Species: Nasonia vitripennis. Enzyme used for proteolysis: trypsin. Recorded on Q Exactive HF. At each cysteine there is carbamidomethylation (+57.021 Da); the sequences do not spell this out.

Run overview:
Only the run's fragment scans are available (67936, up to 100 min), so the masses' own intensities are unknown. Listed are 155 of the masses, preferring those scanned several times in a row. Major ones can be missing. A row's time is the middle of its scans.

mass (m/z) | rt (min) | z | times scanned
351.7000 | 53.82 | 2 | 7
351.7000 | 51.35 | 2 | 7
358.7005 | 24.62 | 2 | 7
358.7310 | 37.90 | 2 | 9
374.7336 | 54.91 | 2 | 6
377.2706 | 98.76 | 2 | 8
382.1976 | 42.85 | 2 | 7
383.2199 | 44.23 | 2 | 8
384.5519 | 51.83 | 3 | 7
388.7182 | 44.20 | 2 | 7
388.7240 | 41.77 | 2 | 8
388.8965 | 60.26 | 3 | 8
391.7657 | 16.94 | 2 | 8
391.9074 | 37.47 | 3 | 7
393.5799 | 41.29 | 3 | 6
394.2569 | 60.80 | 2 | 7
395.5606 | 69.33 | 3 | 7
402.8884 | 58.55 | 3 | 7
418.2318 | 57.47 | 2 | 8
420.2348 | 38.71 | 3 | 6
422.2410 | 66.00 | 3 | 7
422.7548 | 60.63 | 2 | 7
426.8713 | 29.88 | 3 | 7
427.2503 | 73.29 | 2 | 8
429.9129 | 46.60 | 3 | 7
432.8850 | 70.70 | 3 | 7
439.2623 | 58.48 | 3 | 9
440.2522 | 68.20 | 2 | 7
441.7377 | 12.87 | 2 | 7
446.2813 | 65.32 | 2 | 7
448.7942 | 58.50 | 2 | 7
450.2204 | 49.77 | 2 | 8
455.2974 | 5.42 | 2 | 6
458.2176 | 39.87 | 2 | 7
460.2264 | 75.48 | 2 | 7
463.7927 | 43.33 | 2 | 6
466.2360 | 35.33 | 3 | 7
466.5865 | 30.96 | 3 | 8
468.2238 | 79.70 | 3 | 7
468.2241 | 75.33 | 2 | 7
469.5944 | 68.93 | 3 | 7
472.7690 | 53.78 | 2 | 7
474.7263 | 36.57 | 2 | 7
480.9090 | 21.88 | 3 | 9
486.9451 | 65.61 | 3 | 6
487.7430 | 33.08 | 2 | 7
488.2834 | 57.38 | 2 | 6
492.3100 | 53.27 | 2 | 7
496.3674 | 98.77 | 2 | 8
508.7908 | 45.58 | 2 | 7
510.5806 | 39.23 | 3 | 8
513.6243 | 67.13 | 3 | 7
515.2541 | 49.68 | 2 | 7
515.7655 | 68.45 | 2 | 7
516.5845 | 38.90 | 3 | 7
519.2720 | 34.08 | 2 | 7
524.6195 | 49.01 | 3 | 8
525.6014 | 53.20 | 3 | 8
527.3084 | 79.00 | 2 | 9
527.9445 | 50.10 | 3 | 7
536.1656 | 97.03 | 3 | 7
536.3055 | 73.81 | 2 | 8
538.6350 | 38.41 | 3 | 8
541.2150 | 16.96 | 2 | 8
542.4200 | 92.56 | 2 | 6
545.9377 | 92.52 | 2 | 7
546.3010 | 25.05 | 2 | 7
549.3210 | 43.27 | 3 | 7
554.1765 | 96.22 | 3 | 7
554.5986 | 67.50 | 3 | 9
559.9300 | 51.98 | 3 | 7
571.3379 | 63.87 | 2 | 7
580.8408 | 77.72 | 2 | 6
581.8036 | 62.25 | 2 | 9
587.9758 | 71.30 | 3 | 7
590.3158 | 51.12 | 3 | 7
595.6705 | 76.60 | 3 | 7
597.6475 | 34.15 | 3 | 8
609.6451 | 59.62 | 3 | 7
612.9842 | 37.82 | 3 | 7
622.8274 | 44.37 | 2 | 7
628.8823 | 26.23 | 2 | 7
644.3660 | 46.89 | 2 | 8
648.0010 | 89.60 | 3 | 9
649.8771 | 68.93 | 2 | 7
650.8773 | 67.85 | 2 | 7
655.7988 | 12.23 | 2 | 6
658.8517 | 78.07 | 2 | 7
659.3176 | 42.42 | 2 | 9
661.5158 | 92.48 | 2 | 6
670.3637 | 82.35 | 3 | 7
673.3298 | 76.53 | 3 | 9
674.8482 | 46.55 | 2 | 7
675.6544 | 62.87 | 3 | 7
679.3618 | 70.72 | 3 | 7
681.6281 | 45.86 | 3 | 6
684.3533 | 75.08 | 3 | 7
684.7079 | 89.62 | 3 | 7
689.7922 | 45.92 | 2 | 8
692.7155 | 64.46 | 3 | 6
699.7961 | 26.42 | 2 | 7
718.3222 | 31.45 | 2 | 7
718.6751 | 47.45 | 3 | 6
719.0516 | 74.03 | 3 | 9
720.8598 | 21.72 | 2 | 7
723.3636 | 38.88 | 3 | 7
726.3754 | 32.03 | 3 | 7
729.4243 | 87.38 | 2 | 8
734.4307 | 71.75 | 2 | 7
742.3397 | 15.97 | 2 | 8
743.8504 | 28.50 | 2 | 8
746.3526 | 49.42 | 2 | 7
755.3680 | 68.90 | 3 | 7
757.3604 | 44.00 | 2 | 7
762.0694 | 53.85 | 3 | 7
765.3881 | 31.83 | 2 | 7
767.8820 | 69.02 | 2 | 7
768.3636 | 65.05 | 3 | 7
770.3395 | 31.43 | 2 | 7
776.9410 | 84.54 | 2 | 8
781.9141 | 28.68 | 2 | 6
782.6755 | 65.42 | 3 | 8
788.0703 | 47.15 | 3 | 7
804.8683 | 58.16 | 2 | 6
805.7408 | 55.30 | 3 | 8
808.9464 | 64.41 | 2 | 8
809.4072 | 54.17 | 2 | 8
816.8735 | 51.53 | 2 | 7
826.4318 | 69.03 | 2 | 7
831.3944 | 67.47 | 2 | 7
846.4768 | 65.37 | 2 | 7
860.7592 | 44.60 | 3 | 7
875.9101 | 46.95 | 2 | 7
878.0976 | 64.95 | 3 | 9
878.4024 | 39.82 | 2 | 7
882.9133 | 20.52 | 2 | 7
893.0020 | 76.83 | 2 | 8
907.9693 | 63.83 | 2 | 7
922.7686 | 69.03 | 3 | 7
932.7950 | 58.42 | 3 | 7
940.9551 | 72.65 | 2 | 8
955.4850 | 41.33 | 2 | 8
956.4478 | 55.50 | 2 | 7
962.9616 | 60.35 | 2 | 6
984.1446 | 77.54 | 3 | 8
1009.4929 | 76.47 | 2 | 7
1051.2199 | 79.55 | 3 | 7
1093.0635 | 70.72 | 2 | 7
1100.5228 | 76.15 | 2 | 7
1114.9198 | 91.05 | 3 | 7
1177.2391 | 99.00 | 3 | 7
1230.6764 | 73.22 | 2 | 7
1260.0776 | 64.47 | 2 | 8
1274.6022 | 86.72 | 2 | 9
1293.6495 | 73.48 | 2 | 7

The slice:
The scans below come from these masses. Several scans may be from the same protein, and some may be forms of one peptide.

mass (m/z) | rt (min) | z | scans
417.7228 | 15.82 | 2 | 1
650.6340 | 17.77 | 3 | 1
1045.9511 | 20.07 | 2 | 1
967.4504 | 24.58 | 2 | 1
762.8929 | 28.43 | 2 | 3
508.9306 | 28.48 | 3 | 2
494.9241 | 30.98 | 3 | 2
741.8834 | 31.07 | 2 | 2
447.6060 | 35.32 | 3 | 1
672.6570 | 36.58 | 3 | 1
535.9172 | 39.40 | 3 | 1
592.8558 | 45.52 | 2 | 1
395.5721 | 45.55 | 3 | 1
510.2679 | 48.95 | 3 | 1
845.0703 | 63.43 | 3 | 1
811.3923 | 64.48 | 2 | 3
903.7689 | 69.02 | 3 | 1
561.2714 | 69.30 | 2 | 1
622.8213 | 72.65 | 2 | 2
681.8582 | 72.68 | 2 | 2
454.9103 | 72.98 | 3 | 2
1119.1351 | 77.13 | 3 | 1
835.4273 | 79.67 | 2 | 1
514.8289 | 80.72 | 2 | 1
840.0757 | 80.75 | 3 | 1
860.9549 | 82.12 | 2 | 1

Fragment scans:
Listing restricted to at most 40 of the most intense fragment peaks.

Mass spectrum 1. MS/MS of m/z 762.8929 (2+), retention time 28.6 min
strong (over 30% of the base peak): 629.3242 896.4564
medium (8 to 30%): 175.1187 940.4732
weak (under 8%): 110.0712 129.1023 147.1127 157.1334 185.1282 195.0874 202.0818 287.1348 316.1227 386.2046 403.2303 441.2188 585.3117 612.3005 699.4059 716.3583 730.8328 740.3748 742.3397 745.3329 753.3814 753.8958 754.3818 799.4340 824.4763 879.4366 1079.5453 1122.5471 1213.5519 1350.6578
Proposed peptides: {"SNNIRPVDPEVER": "99%"}
From: GH18 domain-containing protein (100117036, A0A7M7G3R0)
Annotated peaks:
175.1187  y_1
403.2303  y_3
629.3242  y_5
940.4732  y_8
202.0818  b_2
316.1227  b_3
585.3117  b_5
896.4564  b_8
1122.5471  b_10
1350.6578  b_12
287.1348  y_2-NH3
386.2046  y_3-NH3
612.3005  y_5-NH3
1079.5453  y_9-NH3
879.4366  b_8-NH3
753.8958  prec-H2O 2+
754.3818  prec-NH3 2+

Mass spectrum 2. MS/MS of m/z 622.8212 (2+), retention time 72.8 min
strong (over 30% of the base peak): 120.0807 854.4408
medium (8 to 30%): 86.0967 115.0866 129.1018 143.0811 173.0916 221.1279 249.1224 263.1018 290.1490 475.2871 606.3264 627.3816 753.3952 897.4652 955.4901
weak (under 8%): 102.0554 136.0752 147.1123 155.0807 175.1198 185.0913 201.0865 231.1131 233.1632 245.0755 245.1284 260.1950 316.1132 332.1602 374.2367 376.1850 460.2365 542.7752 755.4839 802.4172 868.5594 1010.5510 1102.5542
Proposed peptides: {"AAFTTFMTNLK": "99%"}
From: GH18 domain-containing protein (100117036, A0A7M7G3R0)
Annotated peaks:
147.1123  y_1
260.1950  y_2
374.2367  y_3
475.2871  y_4
606.3264  y_5
753.3952  y_6
854.4408  y_7
955.4901  y_8
1102.5542  y_9
143.0811  b_2
290.1490  b_3
129.1018  y_1-H2O
542.7752  y_9-H2O 2+
115.0866  a_2
221.1279  internal FT-CO
231.1131  internal FT-H2O
249.1224  internal FT
86.0967  immonium L/I
120.0807  immonium F

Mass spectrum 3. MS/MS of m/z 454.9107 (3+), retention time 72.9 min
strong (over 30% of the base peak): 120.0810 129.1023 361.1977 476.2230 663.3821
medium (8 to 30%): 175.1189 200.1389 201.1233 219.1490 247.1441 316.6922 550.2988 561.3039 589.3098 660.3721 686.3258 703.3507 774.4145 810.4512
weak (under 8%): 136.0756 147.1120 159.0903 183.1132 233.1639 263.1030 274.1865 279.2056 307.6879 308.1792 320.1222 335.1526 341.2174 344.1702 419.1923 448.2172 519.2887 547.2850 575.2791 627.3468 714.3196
Proposed peptides: {"IKFDGVNIDWR": "99%"}
From: GH18 domain-containing protein (100117036, A0A7M7G3R0)
Annotated peaks:
175.1189  y_1
361.1977  y_2
476.2230  y_3
589.3098  y_4
703.3507  y_5
561.3039  b_5
660.3721  b_6
774.4145  b_7
344.1702  y_2-NH3
686.3258  y_5-NH3
263.1030  internal FD
320.1222  internal FDG
419.1923  internal FDGV
448.2172  internal KFDG
120.0810  immonium F
159.0903  immonium W

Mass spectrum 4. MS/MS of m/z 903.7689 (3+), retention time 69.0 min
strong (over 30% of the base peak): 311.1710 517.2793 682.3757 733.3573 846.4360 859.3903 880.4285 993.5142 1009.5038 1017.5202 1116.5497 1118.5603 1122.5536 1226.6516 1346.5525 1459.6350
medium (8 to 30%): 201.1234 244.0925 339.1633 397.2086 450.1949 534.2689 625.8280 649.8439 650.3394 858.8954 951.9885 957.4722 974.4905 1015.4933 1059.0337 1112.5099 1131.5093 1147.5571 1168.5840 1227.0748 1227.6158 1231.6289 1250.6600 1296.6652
Proposed peptides: {"AGEGYDVDHSVTDLKEIFAQHSYK": "99%"}
From: GH18 domain-containing protein (100117036, A0A7M7G3R0)
Annotated peaks:
397.2086  y_3
534.2689  y_4
733.3573  y_6
880.4285  y_7
993.5142  y_8
1122.5536  y_9
1250.6600  y_10
625.8280  y_10 2+
682.3757  y_11 2+
951.9885  y_16 2+
1009.5038  y_17 2+
1059.0337  y_18 2+
1116.5497  y_19 2+
1346.5525  b_13
1459.6350  b_14
858.8954  b_16 2+
1015.4933  b_19-H2O 2+
201.1234  internal VT
244.0925  internal GEG
859.3903  b_16 2+ M+1

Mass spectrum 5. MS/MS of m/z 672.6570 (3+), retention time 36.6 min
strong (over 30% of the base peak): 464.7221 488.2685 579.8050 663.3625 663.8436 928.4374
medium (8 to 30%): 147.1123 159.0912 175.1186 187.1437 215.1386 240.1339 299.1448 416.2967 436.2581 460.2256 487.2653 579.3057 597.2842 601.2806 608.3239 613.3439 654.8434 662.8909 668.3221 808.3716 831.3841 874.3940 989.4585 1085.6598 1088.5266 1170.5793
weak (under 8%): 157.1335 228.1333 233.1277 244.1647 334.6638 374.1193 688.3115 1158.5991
Proposed peptides: {"LTWSKDEEVPYAHNGNR": "99%"}
From: GH18 domain-containing protein (100117036, A0A7M7G3R0)
Annotated peaks:
175.1186  y_1
460.2256  y_4
597.2842  y_5
299.1448  y_5 2+
668.3221  y_6
334.6638  y_6 2+
831.3841  y_7
928.4374  y_8
464.7221  y_8 2+
808.3716  y_14 2+
601.2806  y_15 3+
215.1386  b_2
989.4585  b_8
1088.5266  b_9
187.1437  a_2
374.1193  internal DEE
159.0912  immonium W

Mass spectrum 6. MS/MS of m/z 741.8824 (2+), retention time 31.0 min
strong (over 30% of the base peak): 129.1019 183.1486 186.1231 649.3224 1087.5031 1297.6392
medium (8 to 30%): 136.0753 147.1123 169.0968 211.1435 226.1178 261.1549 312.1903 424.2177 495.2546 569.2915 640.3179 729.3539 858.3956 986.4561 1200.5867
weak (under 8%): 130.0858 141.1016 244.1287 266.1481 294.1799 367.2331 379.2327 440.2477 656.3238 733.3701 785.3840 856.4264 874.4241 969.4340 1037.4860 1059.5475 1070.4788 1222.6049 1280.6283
Proposed peptides: {"GKPLTQESFAYNK": "99%"}
From: GH18 domain-containing protein (100117036, A0A7M7G3R0)
Annotated peaks:
147.1123  y_1
261.1549  y_2
424.2177  y_3
495.2546  y_4
729.3539  y_6
858.3956  y_7
986.4561  y_8
1087.5031  y_9
1200.5867  y_10
1297.6392  y_11
649.3224  y_11 2+
186.1231  b_2
1059.5475  b_10
1222.6049  b_11
129.1019  y_1-H2O
130.0858  y_1-NH3
244.1287  y_2-NH3
969.4340  y_8-NH3
1070.4788  y_9-NH3
640.3179  y_11-H2O 2+
169.0968  b_2-NH3
266.1481  b_3-NH3
379.2327  b_4-NH3
733.3701  prec-NH3 2+
183.1486  internal PL-CO
211.1435  internal PL
294.1799  internal PLT-H2O
312.1903  internal PLT
440.2477  internal PLTQ
569.2915  internal PLTQE
656.3238  internal PLTQES
136.0753  immonium Y

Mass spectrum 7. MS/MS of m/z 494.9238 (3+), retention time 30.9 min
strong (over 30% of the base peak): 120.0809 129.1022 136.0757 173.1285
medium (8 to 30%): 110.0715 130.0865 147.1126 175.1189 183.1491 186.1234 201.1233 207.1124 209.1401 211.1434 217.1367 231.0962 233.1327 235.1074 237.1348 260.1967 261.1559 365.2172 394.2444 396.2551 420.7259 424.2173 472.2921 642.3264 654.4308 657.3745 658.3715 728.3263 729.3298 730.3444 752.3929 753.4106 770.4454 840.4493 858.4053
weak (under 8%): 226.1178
The same neutral mass as scan 6, in a different charge state and at about the same time. Recurring here: that scan's b_2, y_1, y_2, y_3 and y_7.
Proposed peptides: {"GKPLTQESFAYNK": "99%"}
From: GH18 domain-containing protein (100117036, A0A7M7G3R0)
Annotated peaks:
147.1126  y_1
261.1559  y_2
424.2173  y_3
642.3264  y_5
858.4053  y_7
186.1234  b_2
396.2551  b_4
129.1022  y_1-H2O
130.0865  y_1-NH3
120.0809  immonium F
136.0757  immonium Y

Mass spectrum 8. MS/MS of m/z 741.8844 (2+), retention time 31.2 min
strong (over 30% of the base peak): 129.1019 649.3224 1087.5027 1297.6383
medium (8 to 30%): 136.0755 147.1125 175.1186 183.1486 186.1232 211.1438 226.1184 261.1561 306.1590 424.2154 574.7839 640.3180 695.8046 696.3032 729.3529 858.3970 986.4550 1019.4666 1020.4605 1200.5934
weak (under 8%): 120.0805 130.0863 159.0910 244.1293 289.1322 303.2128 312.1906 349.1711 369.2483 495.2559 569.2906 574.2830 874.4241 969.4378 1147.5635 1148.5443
The same precursor as scan 6 and at about the same time. Recurring here: that scan's y_4, y_6, y_7, y_8, y_9, y_10, y_11 and y_11 2+.
Proposed peptides: {"GKPLTQESFAYNK": "99%"}
From: GH18 domain-containing protein (100117036, A0A7M7G3R0)
Annotated peaks:
147.1125  y_1
261.1561  y_2
424.2154  y_3
495.2559  y_4
729.3529  y_6
858.3970  y_7
986.4550  y_8
1087.5027  y_9
1200.5934  y_10
1297.6383  y_11
649.3224  y_11 2+
186.1232  b_2
129.1019  y_1-H2O
130.0863  y_1-NH3
244.1293  y_2-NH3
969.4378  y_8-NH3
640.3180  y_11-H2O 2+
183.1486  internal PL-CO
211.1438  internal PL
312.1906  internal PLT
569.2906  internal PLTQE
120.0805  immonium F
136.0755  immonium Y

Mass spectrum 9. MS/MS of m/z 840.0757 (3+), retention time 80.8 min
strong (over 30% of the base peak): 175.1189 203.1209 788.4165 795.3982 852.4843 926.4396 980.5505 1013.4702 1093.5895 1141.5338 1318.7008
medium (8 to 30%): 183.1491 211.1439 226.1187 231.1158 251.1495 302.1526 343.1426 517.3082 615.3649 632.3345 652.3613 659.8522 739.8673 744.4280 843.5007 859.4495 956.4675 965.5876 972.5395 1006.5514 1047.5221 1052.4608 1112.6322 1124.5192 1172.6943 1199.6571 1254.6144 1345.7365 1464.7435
Proposed peptides: {"SSQDSSANKFPLLQSMYDTIQR via the M+2 peak": "90%"}
From: GH18 domain-containing protein (100117036, A0A7M7G3R0)
Annotated peaks:
175.1189  y_1
517.3082  y_4
632.3345  y_5
795.3982  y_6
926.4396  y_7
1013.4702  y_8
1141.5338  y_9
1254.6144  y_10
1464.7435  y_12
1052.4608  b_10

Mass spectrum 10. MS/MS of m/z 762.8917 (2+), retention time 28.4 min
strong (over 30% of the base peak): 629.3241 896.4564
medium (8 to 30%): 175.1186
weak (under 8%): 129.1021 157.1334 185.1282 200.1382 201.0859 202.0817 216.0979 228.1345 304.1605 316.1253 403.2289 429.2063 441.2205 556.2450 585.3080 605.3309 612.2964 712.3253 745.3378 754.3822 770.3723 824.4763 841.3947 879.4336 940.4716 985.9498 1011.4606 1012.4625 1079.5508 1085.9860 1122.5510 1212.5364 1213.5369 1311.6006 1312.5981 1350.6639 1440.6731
Same precursor as scan 1 and at about the same time. The peaks in common include that scan's b_5, b_8, b_10, b_12, y_1, y_3, y_5 and y_8.
Proposed peptides: {"SNNIRPVDPEVER": "99%"}
From: GH18 domain-containing protein (100117036, A0A7M7G3R0)
Annotated peaks:
175.1186  y_1
304.1605  y_2
403.2289  y_3
629.3241  y_5
940.4716  y_8
605.3309  y_10 2+
202.0817  b_2
316.1253  b_3
429.2063  b_4
585.3080  b_5
896.4564  b_8
1122.5510  b_10
1350.6639  b_12
612.2964  y_5-NH3
1079.5508  y_9-NH3
879.4336  b_8-NH3
754.3822  prec-NH3 2+
200.1382  internal NI-CO
228.1345  internal NI
Likely also present: IAETDSQVQVSNGNGNIDHER (3+, m/z 761.69): b_2 185.1282, y_3 441.2205, y_4 556.2450, b_7 745.3378, y_9 1011.4606, y_11 1212.5364, y_12 1311.6006

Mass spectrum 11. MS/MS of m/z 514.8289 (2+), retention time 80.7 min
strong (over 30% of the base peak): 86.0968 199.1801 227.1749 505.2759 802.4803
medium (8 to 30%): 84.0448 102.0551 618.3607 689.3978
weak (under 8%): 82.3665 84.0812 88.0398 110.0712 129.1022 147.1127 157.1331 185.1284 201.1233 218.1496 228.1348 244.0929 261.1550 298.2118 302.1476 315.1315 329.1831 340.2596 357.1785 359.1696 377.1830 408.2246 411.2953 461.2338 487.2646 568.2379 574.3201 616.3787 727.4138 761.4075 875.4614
Proposed peptides: {"LILAIPFGGK": "99%"}
From: GH18 domain-containing protein (100117036, A0A7M7G3R0)
Annotated peaks:
147.1127  y_1
261.1550  y_3
408.2246  y_4
505.2759  y_5
618.3607  y_6
689.3978  y_7
802.4803  y_8
227.1749  b_2
340.2596  b_3
411.2953  b_4
129.1022  y_1-H2O
199.1801  a_2
157.1331  internal LA-CO
185.1284  internal LA
298.2118  internal ILA
302.1476  internal PFG
359.1696  internal PFGG
84.0812  immonium K-NH3
86.0968  immonium L/I

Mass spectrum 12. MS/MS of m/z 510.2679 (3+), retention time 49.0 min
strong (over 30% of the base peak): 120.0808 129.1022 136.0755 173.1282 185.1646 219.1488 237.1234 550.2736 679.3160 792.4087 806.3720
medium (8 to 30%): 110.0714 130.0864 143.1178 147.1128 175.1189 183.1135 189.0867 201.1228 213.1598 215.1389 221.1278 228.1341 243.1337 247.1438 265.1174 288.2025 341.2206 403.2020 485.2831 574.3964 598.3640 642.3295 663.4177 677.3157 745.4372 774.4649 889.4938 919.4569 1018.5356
Proposed peptides: {"VFTYEDAESVKIK": "99%"}
From: GH18 domain-containing protein (100117036, A0A7M7G3R0)
Annotated peaks:
147.1128  y_1
574.3964  y_5
774.4649  y_7
889.4938  y_8
1018.5356  y_9
247.1438  b_2
129.1022  y_1-H2O
130.0864  y_1-NH3
219.1488  a_2
120.0808  immonium F
136.0755  immonium Y

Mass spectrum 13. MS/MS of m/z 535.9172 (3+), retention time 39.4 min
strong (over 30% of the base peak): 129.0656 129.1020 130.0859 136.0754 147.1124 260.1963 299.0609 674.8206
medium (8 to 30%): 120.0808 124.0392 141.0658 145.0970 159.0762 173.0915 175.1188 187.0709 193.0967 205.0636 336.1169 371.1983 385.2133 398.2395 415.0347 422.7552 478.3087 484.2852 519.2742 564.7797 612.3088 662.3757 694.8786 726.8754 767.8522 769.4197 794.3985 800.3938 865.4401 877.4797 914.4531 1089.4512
Proposed peptides: {"AGEGYDVDHSVTDLK": "99%"}
From: GH18 domain-containing protein (100117036, A0A7M7G3R0)
Annotated peaks:
147.1124  y_1
260.1963  y_2
662.3757  y_6
914.4531  y_8
564.7797  y_10 2+
674.8206  y_12 2+
767.8522  y_14 2+
129.0656  b_2
129.1020  y_1-H2O
130.0859  y_1-NH3
336.1169  internal GYD
136.0754  immonium Y

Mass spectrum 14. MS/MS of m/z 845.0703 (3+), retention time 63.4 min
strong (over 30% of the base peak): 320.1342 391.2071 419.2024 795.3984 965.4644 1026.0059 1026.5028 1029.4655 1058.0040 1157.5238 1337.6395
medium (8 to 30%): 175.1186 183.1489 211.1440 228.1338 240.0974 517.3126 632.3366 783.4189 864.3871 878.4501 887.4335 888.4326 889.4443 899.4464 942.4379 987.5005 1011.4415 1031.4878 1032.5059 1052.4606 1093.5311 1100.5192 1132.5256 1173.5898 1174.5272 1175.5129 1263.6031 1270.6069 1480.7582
Proposed peptides: {"SSQDSSANKFPLLQSM(ox)YDTIQR via the M+1 peak": "70%", "SSQDSSAN(deam)KFPLLQSM(ox)YDTIQR": "15%", "anything else": "15%"}
The 1 Da shift has two readings: isotope or deamidation.
From: GH18 domain-containing protein (100117036, A0A7M7G3R0)
Annotated peaks (top candidate):
175.1186  y_1
517.3126  y_4
632.3366  y_5
795.3984  y_6
942.4379  y_7
1029.4655  y_8
1157.5238  y_9
1270.6069  y_10
1480.7582  y_12
878.4501  y_14 2+
1052.4606  b_10
965.4644  y_8-CH4SO
1011.4415  y_8-H2O
1093.5311  y_9-CH4SO

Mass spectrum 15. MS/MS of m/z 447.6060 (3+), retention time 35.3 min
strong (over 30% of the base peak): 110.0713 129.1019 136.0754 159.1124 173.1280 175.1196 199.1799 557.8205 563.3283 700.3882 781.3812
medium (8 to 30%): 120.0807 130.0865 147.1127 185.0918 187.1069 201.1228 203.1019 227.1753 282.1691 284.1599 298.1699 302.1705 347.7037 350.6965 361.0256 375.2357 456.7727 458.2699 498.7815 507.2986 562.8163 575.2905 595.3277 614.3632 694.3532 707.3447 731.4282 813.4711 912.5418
Proposed peptides: {"LLTTVLHPYKR": "99%"}
From: GH18 domain-containing protein (100117036, A0A7M7G3R0)
Annotated peaks:
175.1196  y_1
563.3283  y_4
282.1691  y_4 2+
700.3882  y_5
350.6965  y_5 2+
813.4711  y_6
912.5418  y_7
456.7727  y_7 2+
507.2986  y_8 2+
557.8205  y_9 2+
614.3632  y_10 2+
227.1753  b_2
498.7815  y_8-NH3 2+
199.1799  a_2
173.1280  internal TV-CO
185.0918  internal TT-H2O
201.1228  internal TV
203.1019  internal TT
284.1599  internal TTV-H2O
302.1705  internal TTV
110.0713  immonium H
136.0754  immonium Y

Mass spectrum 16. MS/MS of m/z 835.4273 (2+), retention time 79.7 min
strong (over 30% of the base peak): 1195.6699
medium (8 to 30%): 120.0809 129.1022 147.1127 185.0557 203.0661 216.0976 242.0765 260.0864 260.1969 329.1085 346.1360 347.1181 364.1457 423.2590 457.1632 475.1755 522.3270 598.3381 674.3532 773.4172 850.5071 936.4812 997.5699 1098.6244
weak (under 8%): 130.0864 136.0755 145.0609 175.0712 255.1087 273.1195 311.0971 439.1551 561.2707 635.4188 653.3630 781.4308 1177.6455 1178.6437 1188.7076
Proposed peptides: {"DSGSQPTFSQLVYLK": "99%"}
From: GH18 domain-containing protein (100117036, A0A7M7G3R0)
Annotated peaks:
147.1127  y_1
260.1969  y_2
423.2590  y_3
522.3270  y_4
635.4188  y_5
850.5071  y_7
997.5699  y_8
1098.6244  y_9
1195.6699  y_10
598.3381  y_10 2+
203.0661  b_2
260.0864  b_3
347.1181  b_4
475.1755  b_5
129.1022  y_1-H2O
130.0864  y_1-NH3
1178.6437  y_10-NH3
653.3630  y_11-H2O 2+
185.0557  b_2-H2O
242.0765  b_3-H2O
329.1085  b_4-H2O
457.1632  b_5-H2O
175.0712  a_2
145.0609  internal SG
216.0976  internal SQ
255.1087  internal GSQ-H2O
273.1195  internal GSQ
674.3532  internal PTFSQL
120.0809  immonium F
136.0755  immonium Y

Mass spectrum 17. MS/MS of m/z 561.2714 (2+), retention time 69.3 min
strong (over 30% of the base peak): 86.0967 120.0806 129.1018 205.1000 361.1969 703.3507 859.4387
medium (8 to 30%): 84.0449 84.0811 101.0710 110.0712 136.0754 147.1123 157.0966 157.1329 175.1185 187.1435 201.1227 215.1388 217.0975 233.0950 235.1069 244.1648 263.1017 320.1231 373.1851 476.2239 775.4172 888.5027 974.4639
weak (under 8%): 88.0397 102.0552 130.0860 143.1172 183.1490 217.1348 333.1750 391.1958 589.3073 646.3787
Against scan 3, the neutral mass is about 241.18 Da lighter. Recurring here: that scan's y_1, y_2, y_3, y_4 and y_5. Shifted by that mass: that scan's b_5 to 320.1231 (b_3 here).
Proposed peptides: {"FDGVNIDWR": "99%"}
From: GH18 domain-containing protein (100117036, A0A7M7G3R0)
Annotated peaks:
175.1185  y_1
361.1969  y_2
476.2239  y_3
589.3073  y_4
703.3507  y_5
859.4387  y_7
974.4639  y_8
263.1017  b_2
320.1231  b_3
235.1069  a_2
129.1018  internal GV-CO
157.0966  internal GV
86.0967  immonium L/I
88.0397  immonium D
120.0806  immonium F

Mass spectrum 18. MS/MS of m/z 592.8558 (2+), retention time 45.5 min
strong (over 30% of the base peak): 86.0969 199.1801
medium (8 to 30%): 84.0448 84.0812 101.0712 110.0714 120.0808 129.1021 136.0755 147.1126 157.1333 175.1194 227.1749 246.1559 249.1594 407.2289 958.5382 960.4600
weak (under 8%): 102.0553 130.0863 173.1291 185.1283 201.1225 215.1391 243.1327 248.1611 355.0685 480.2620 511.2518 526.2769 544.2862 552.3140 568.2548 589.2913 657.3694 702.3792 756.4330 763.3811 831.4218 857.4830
Compared with scan 15, the neutral mass is about 156.10 Da lighter. Shared peaks include that scan's b_2. Moved by the same mass: that scan's y_4 to 407.2289 (y_3 here), y_5 to 544.2862 (y_4 here), y_6 to 657.3694 (y_5 here), y_7 to 756.4330 (y_6 here).
Proposed peptides: {"LLTTVLHPYK": "99%"}
From: GH18 domain-containing protein (100117036, A0A7M7G3R0)
Annotated peaks:
147.1126  y_1
407.2289  y_3
544.2862  y_4
657.3694  y_5
756.4330  y_6
857.4830  y_7
958.5382  y_8
227.1749  b_2
129.1021  y_1-H2O
130.0863  y_1-NH3
526.2769  y_4-H2O
199.1801  a_2
173.1291  internal TV-CO
201.1225  internal TV
215.1391  internal LT
84.0812  immonium K-NH3
86.0969  immonium L/I
110.0714  immonium H
136.0755  immonium Y
Likely also present: LLEELEQGQK (2+, m/z 593.82): y_5 589.2913, y_6 702.3792, y_7 831.4218, y_8 960.4600

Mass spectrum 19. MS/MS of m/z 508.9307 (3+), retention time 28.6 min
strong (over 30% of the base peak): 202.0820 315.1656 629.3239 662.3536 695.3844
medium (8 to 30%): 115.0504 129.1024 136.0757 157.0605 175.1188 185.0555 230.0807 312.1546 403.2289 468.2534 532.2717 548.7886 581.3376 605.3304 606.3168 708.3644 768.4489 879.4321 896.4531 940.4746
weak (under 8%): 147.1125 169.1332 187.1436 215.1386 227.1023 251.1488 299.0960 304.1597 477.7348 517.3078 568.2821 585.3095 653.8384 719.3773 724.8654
Same neutral mass as scan 1, at another charge and at about the same time. Recurring here: that scan's b_2, b_5, b_8, y_1, y_3, y_5 and y_8.
Proposed peptides: {"SNNIRPVDPEVER": "99%"}
From: GH18 domain-containing protein (100117036, A0A7M7G3R0)
Annotated peaks:
175.1188  y_1
304.1597  y_2
403.2289  y_3
532.2717  y_4
629.3239  y_5
315.1656  y_5 2+
940.4746  y_8
548.7886  y_9 2+
605.3304  y_10 2+
662.3536  y_11 2+
719.3773  y_12 2+
202.0820  b_2
585.3095  b_5
896.4531  b_8
653.8384  y_11-NH3 2+
185.0555  b_2-NH3
299.0960  b_3-NH3
568.2821  b_5-NH3
879.4321  b_8-NH3
227.1023  internal PE
312.1546  internal PVD
468.2534  internal RPVD

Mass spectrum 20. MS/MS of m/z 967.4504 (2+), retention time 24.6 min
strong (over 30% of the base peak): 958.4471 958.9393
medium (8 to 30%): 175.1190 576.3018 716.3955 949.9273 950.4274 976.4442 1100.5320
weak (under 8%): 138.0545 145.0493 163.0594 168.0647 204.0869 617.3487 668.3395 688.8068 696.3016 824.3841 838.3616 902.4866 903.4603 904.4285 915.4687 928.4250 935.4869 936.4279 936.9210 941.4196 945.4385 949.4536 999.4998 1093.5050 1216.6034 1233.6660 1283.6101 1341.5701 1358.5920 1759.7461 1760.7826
Proposed peptides: {"QITTNHENTGFDMNRR": "90%"}
From: GH18 domain-containing protein (100117036, A0A7M7G3R0)
Annotated peaks:
175.1190  y_1
576.3018  y_4
688.8068  y_11 2+
824.3841  b_7
1358.5920  b_12
838.3616  y_14-NH3 2+
1341.5701  b_12-NH3
958.4471  prec-H2O 2+
958.9393  prec-NH3 2+

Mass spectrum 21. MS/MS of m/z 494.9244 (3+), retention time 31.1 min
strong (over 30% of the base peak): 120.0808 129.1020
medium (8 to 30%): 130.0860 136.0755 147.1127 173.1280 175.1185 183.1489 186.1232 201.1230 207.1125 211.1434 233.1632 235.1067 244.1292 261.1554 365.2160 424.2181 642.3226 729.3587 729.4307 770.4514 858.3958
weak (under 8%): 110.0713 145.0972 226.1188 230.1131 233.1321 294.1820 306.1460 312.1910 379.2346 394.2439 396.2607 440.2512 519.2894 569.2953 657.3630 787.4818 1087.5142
Same neutral mass as scan 6, in a different charge state and at about the same time. Shared peaks include scan 6's b_2, y_1, y_2, y_3, y_6, y_7 and y_9.
Proposed peptides: {"GKPLTQESFAYNK": "99%"}
From: GH18 domain-containing protein (100117036, A0A7M7G3R0)
Annotated peaks:
147.1127  y_1
261.1554  y_2
424.2181  y_3
642.3226  y_5
729.3587  y_6
858.3958  y_7
1087.5142  y_9
186.1232  b_2
396.2607  b_4
129.1020  y_1-H2O
130.0860  y_1-NH3
244.1292  y_2-NH3
379.2346  b_4-NH3
294.1820  internal PLT-H2O
306.1460  internal SFA
312.1910  internal PLT
440.2512  internal PLTQ
569.2953  internal PLTQE
120.0808  immonium F
136.0755  immonium Y

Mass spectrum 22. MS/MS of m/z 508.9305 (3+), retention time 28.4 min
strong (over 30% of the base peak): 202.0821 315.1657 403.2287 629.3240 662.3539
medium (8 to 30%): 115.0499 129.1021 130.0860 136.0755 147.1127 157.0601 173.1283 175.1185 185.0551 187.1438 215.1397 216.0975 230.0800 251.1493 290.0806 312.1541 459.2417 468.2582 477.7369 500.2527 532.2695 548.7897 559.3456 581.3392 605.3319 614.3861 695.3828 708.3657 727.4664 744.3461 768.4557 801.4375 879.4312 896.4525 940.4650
The same precursor as scan 19 and at about the same time. The peaks in common include scan 19's y_3, y_4, y_5, y_5 2+, y_8, y_9 2+, y_10 2+ and y_11 2+.
Proposed peptides: {"SNNIRPVDPEVER": "99%"}
From: GH18 domain-containing protein (100117036, A0A7M7G3R0)
Annotated peaks:
175.1185  y_1
403.2287  y_3
532.2695  y_4
629.3240  y_5
315.1657  y_5 2+
744.3461  y_6
940.4650  y_8
548.7897  y_9 2+
605.3319  y_10 2+
662.3539  y_11 2+
202.0821  b_2
896.4525  b_8
185.0551  b_2-NH3
879.4312  b_8-NH3
312.1541  internal PVD
468.2582  internal RPVD

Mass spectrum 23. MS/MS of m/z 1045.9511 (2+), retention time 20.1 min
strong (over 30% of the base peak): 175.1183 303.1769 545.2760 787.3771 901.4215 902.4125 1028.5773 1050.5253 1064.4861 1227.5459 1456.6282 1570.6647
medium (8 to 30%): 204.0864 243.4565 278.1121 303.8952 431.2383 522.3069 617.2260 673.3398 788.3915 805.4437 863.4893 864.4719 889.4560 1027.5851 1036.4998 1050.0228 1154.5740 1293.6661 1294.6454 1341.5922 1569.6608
Proposed peptides: {"YNNQNNNYYNNQNQQR via the M+2 peak": "50%", "YNNQNN(deam)NYYNNQNQQR via the M+1 peak": "45%"}
The 1 Da shift has two readings: isotope or deamidation.
From: GH18 domain-containing protein (100117036, A0A7M7G3R0)
Annotated peaks (top candidate):
175.1183  y_1
303.1769  y_2
431.2383  y_3
545.2760  y_4
673.3398  y_5
787.3771  y_6
901.4215  y_7
1064.4861  y_8
1227.5459  y_9
1341.5922  y_10
1569.6608  y_12
278.1121  b_2
617.2260  b_5-NH3
1570.6647  y_12 M+1

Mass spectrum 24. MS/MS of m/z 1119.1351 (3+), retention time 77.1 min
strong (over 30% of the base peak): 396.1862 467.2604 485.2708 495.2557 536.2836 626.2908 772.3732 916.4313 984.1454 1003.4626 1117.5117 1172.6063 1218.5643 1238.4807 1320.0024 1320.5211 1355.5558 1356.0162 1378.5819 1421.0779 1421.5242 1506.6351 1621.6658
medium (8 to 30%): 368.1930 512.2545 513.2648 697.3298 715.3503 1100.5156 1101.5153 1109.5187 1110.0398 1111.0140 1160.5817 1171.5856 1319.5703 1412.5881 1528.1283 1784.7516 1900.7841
Proposed peptides: {"EGLGGVMAYTIDMDDYDGACTNSGSPYHNNK via the M+3 peak": "90%"}
From: GH18 domain-containing protein (100117036, A0A7M7G3R0)
Annotated peaks:
512.2545  y_4
772.3732  y_6
916.4313  y_8
1003.4626  y_9
1117.5117  y_10
1218.5643  y_11
1378.5819  y_12
1506.6351  y_14
1621.6658  y_15
1784.7516  y_16
513.2648  b_6
715.3503  b_8
396.1862  b_5-H2O
495.2557  b_6-H2O
626.2908  b_7-H2O
697.3298  b_8-H2O
485.2708  a_6

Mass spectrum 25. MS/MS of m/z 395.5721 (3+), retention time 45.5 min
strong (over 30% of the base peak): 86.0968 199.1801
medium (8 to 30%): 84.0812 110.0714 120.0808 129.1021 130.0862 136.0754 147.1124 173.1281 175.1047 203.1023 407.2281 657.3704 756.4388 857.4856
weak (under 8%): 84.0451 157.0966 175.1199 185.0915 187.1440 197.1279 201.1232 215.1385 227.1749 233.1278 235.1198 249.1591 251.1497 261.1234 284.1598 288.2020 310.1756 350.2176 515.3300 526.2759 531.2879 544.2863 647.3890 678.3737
Same neutral mass as scan 18, in a different charge state and at about the same time. Shared peaks include scan 18's b_2, y_1, y_3, y_4, y_5, y_6 and y_7.
Proposed peptides: {"LLTTVLHPYK": "99%"}
From: GH18 domain-containing protein (100117036, A0A7M7G3R0)
Annotated peaks:
147.1124  y_1
310.1756  y_2
407.2281  y_3
544.2863  y_4
657.3704  y_5
756.4388  y_6
857.4856  y_7
227.1749  b_2
129.1021  y_1-H2O
130.0862  y_1-NH3
526.2759  y_4-H2O
199.1801  a_2
173.1281  internal TV-CO
185.0915  internal TT-H2O
187.1440  internal LT-CO
197.1279  internal LT-H2O
201.1232  internal TV
203.1023  internal TT
215.1385  internal LT
233.1278  internal PY-CO
235.1198  internal HP
251.1497  internal LH
261.1234  internal PY
350.2176  internal VLH
84.0812  immonium K-NH3
86.0968  immonium L/I
110.0714  immonium H
136.0754  immonium Y

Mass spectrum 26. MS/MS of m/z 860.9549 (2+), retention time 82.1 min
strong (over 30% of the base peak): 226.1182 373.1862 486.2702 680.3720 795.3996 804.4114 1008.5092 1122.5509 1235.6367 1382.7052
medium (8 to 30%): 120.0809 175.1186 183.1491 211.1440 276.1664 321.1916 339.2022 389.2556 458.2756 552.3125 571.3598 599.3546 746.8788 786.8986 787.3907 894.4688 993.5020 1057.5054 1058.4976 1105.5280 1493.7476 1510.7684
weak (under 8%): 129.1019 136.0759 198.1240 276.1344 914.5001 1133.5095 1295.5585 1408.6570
Proposed peptides: {"LPQFINNVDQYLTR": "99%"}
From: GH18 domain-containing protein (100117036, A0A7M7G3R0)
Annotated peaks:
175.1186  y_1
276.1664  y_2
552.3125  y_4
680.3720  y_5
795.3996  y_6
894.4688  y_7
1008.5092  y_8
1122.5509  y_9
1235.6367  y_10
1382.7052  y_11
1510.7684  y_12
804.4114  y_13 2+
211.1440  b_2
339.2022  b_3
486.2702  b_4
599.3546  b_5
1105.5280  y_9-NH3
1493.7476  y_12-NH3
746.8788  y_12-H2O 2+
321.1916  b_3-H2O
183.1491  a_2
458.2756  a_4
571.3598  a_5
198.1240  internal PQ-CO
226.1182  internal PQ
276.1344  internal QF
373.1862  internal PQF
120.0809  immonium F
136.0759  immonium Y

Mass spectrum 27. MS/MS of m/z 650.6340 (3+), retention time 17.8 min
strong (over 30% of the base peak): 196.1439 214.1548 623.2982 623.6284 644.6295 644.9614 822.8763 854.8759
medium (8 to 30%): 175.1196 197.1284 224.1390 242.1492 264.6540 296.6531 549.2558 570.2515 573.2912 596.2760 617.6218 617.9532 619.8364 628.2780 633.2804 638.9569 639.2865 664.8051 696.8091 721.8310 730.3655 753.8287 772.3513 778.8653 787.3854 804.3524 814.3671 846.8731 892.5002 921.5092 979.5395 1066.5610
Proposed peptides: {"QITTNHENTGFDM(ox)NRR": "90%"}
From: GH18 domain-containing protein (100117036, A0A7M7G3R0)
Annotated peaks:
175.1196  y_1
296.6531  y_4 2+
628.2780  y_10 2+
696.8091  y_11 2+
753.8287  y_12 2+
804.3524  y_13 2+
854.8759  y_14 2+
570.2515  y_14 3+
242.1492  b_2
264.6540  y_4-CH4SO 2+
596.2760  y_10-CH4SO 2+
664.8051  y_11-CH4SO 2+
721.8310  y_12-CH4SO 2+
772.3513  y_13-CH4SO 2+
822.8763  y_14-CH4SO 2+
224.1390  b_2-H2O
214.1548  a_2
644.6295  prec-H2O 3+
644.9614  prec-NH3 3+

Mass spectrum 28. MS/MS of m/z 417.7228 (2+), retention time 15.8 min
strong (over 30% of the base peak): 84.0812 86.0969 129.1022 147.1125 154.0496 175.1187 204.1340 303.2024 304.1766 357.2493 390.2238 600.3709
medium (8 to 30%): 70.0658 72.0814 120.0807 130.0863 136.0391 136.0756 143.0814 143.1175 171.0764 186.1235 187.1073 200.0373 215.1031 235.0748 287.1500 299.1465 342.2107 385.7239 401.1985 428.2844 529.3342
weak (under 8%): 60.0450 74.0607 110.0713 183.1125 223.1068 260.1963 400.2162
Proposed peptides: {"SM(ox)ATAPLK": "99%"}
From: GH18 domain-containing protein (100117036, A0A7M7G3R0)
Annotated peaks:
147.1125  y_1
260.1963  y_2
357.2493  y_3
428.2844  y_4
529.3342  y_5
600.3709  y_6
235.0748  b_2
129.1022  y_1-H2O
130.0863  y_1-NH3
171.0764  b_2-CH4SO
60.0450  a_1
385.7239  prec-CH4SO 2+
70.0658  immonium P
74.0607  immonium T
84.0812  immonium K-NH3
86.0969  immonium L/I

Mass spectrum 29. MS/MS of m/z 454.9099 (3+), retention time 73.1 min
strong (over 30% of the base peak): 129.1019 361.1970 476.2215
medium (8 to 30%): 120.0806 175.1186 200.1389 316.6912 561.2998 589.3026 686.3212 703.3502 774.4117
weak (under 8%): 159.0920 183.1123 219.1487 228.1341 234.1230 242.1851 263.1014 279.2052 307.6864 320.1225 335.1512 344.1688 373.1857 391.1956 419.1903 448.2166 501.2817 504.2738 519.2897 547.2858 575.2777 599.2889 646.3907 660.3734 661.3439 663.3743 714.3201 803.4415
Same precursor as scan 3 and at about the same time. The peaks in common include scan 3's b_5, b_6, b_7, y_1, y_2, y_3, y_4 and y_5.
Proposed peptides: {"IKFDGVNIDWR": "99%"}
From: GH18 domain-containing protein (100117036, A0A7M7G3R0)
Annotated peaks:
175.1186  y_1
361.1970  y_2
476.2215  y_3
589.3026  y_4
703.3502  y_5
242.1851  b_2
504.2738  b_4
561.2998  b_5
660.3734  b_6
774.4117  b_7
344.1688  y_2-NH3
686.3212  y_5-NH3
200.1389  internal NI-CO
228.1341  internal NI
263.1014  internal FD
320.1225  internal FDG
391.1956  internal KFD
419.1903  internal FDGV
448.2166  internal KFDG
120.0806  immonium F
159.0920  immonium W

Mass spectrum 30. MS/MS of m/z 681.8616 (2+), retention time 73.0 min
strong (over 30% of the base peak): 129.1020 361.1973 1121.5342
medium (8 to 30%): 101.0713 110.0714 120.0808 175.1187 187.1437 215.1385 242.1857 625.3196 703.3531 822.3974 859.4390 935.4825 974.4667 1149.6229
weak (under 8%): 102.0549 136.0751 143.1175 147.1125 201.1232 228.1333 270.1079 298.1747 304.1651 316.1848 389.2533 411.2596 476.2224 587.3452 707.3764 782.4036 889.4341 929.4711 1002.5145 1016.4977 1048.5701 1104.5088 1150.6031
The same neutral mass as scan 29, in a different charge state and at about the same time. The peaks in common include that scan's b_2, y_1, y_2, y_3 and y_5.
Proposed peptides: {"IKFDGVNIDWR": "99%"}
From: GH18 domain-containing protein (100117036, A0A7M7G3R0)
Annotated peaks:
175.1187  y_1
361.1973  y_2
476.2224  y_3
703.3531  y_5
859.4390  y_7
974.4667  y_8
1121.5342  y_9
625.3196  y_10 2+
242.1857  b_2
389.2533  b_3
1002.5145  b_9
1104.5088  y_9-NH3
228.1333  internal NI
120.0808  immonium F
Likely also present: TLTIIDTGIGMTK (2+, m/z 682.38): y_1 147.1125, b_2 215.1385, b_3 316.1848, y_7 707.3764, y_8 822.3974, y_9 935.4825, y_10 1048.5701, y_11 1149.6229

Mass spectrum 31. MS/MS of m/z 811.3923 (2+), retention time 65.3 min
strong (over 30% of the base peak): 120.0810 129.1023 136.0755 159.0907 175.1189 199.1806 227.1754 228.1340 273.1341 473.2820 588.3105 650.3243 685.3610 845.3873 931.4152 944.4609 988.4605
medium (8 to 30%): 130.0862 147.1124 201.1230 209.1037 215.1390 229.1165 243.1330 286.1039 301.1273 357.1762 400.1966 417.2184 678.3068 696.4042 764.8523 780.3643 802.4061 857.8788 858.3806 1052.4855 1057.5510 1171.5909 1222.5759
Proposed peptides: {"NWVQNSLTFDQNR": "90%"}
From: alpha-1,2-Mannosidase (100119267, A0A7M7G526)
Annotated peaks:
175.1189  y_1
417.2184  y_3
780.3643  y_6
1222.5759  y_10
301.1273  b_2
400.1966  b_3
273.1341  a_2
120.0810  immonium F
159.0907  immonium W

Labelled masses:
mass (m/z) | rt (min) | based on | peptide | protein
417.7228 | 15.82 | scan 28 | SM(ox)ATAPLK | GH18 domain-containing protein (A0A7M7G3R0)
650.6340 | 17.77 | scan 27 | QITTNHENTGFDM(ox)NRR | GH18 domain-containing protein (A0A7M7G3R0)
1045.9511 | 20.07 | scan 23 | YNNQNNNYYNNQNQQR via the M+2 peak (uncertain) | GH18 domain-containing protein (A0A7M7G3R0)
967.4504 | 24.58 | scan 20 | QITTNHENTGFDMNRR | GH18 domain-containing protein (A0A7M7G3R0)
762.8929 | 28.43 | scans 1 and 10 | SNNIRPVDPEVER | GH18 domain-containing protein (A0A7M7G3R0)
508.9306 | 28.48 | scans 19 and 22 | SNNIRPVDPEVER | GH18 domain-containing protein (A0A7M7G3R0)
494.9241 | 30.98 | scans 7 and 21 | GKPLTQESFAYNK | GH18 domain-containing protein (A0A7M7G3R0)
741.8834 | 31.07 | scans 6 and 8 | GKPLTQESFAYNK | GH18 domain-containing protein (A0A7M7G3R0)
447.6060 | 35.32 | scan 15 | LLTTVLHPYKR | GH18 domain-containing protein (A0A7M7G3R0)
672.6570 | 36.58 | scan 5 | LTWSKDEEVPYAHNGNR | GH18 domain-containing protein (A0A7M7G3R0)
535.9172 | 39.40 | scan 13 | AGEGYDVDHSVTDLK | GH18 domain-containing protein (A0A7M7G3R0)
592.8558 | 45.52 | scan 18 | LLTTVLHPYK | GH18 domain-containing protein (A0A7M7G3R0)
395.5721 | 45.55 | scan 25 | LLTTVLHPYK | GH18 domain-containing protein (A0A7M7G3R0)
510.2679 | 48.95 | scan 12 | VFTYEDAESVKIK | GH18 domain-containing protein (A0A7M7G3R0)
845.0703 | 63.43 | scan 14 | SSQDSSANKFPLLQSM(ox)YDTIQR via the M+1 peak (uncertain) | GH18 domain-containing protein (A0A7M7G3R0)
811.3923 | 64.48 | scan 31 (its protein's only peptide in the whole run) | NWVQNSLTFDQNR | alpha-1,2-Mannosidase (A0A7M7G526) (rests on one peptide)
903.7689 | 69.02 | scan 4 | AGEGYDVDHSVTDLKEIFAQHSYK | GH18 domain-containing protein (A0A7M7G3R0)
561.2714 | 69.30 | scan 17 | FDGVNIDWR | GH18 domain-containing protein (A0A7M7G3R0)
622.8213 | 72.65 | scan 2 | AAFTTFMTNLK | GH18 domain-containing protein (A0A7M7G3R0)
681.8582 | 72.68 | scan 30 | IKFDGVNIDWR | GH18 domain-containing protein (A0A7M7G3R0)
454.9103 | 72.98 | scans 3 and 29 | IKFDGVNIDWR | GH18 domain-containing protein (A0A7M7G3R0)
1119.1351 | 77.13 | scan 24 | EGLGGVMAYTIDMDDYDGACTNSGSPYHNNK via the M+3 peak | GH18 domain-containing protein (A0A7M7G3R0)
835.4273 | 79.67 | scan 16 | DSGSQPTFSQLVYLK | GH18 domain-containing protein (A0A7M7G3R0)
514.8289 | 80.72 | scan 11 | LILAIPFGGK | GH18 domain-containing protein (A0A7M7G3R0)
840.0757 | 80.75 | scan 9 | SSQDSSANKFPLLQSMYDTIQR via the M+2 peak | GH18 domain-containing protein (A0A7M7G3R0)
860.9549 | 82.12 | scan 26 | LPQFINNVDQYLTR | GH18 domain-containing protein (A0A7M7G3R0)

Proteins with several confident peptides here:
- Scans 1, 2, 3, 4, 5, 6, 7, 8, 9, 10, 11, 12, 13, 14, 15, 16, 17, 18, 19, 20, 21, 22, 23, 24, 25, 26, 27, 28, 29 and 30: 19 peptides of GH18 domain-containing protein (100117036, A0A7M7G3R0). These scans cover residues 30-45, 105-132, 161-185, 193-203, 212-222, 256-326, 337-366, 373-403 and 412-433 of its 461 residues.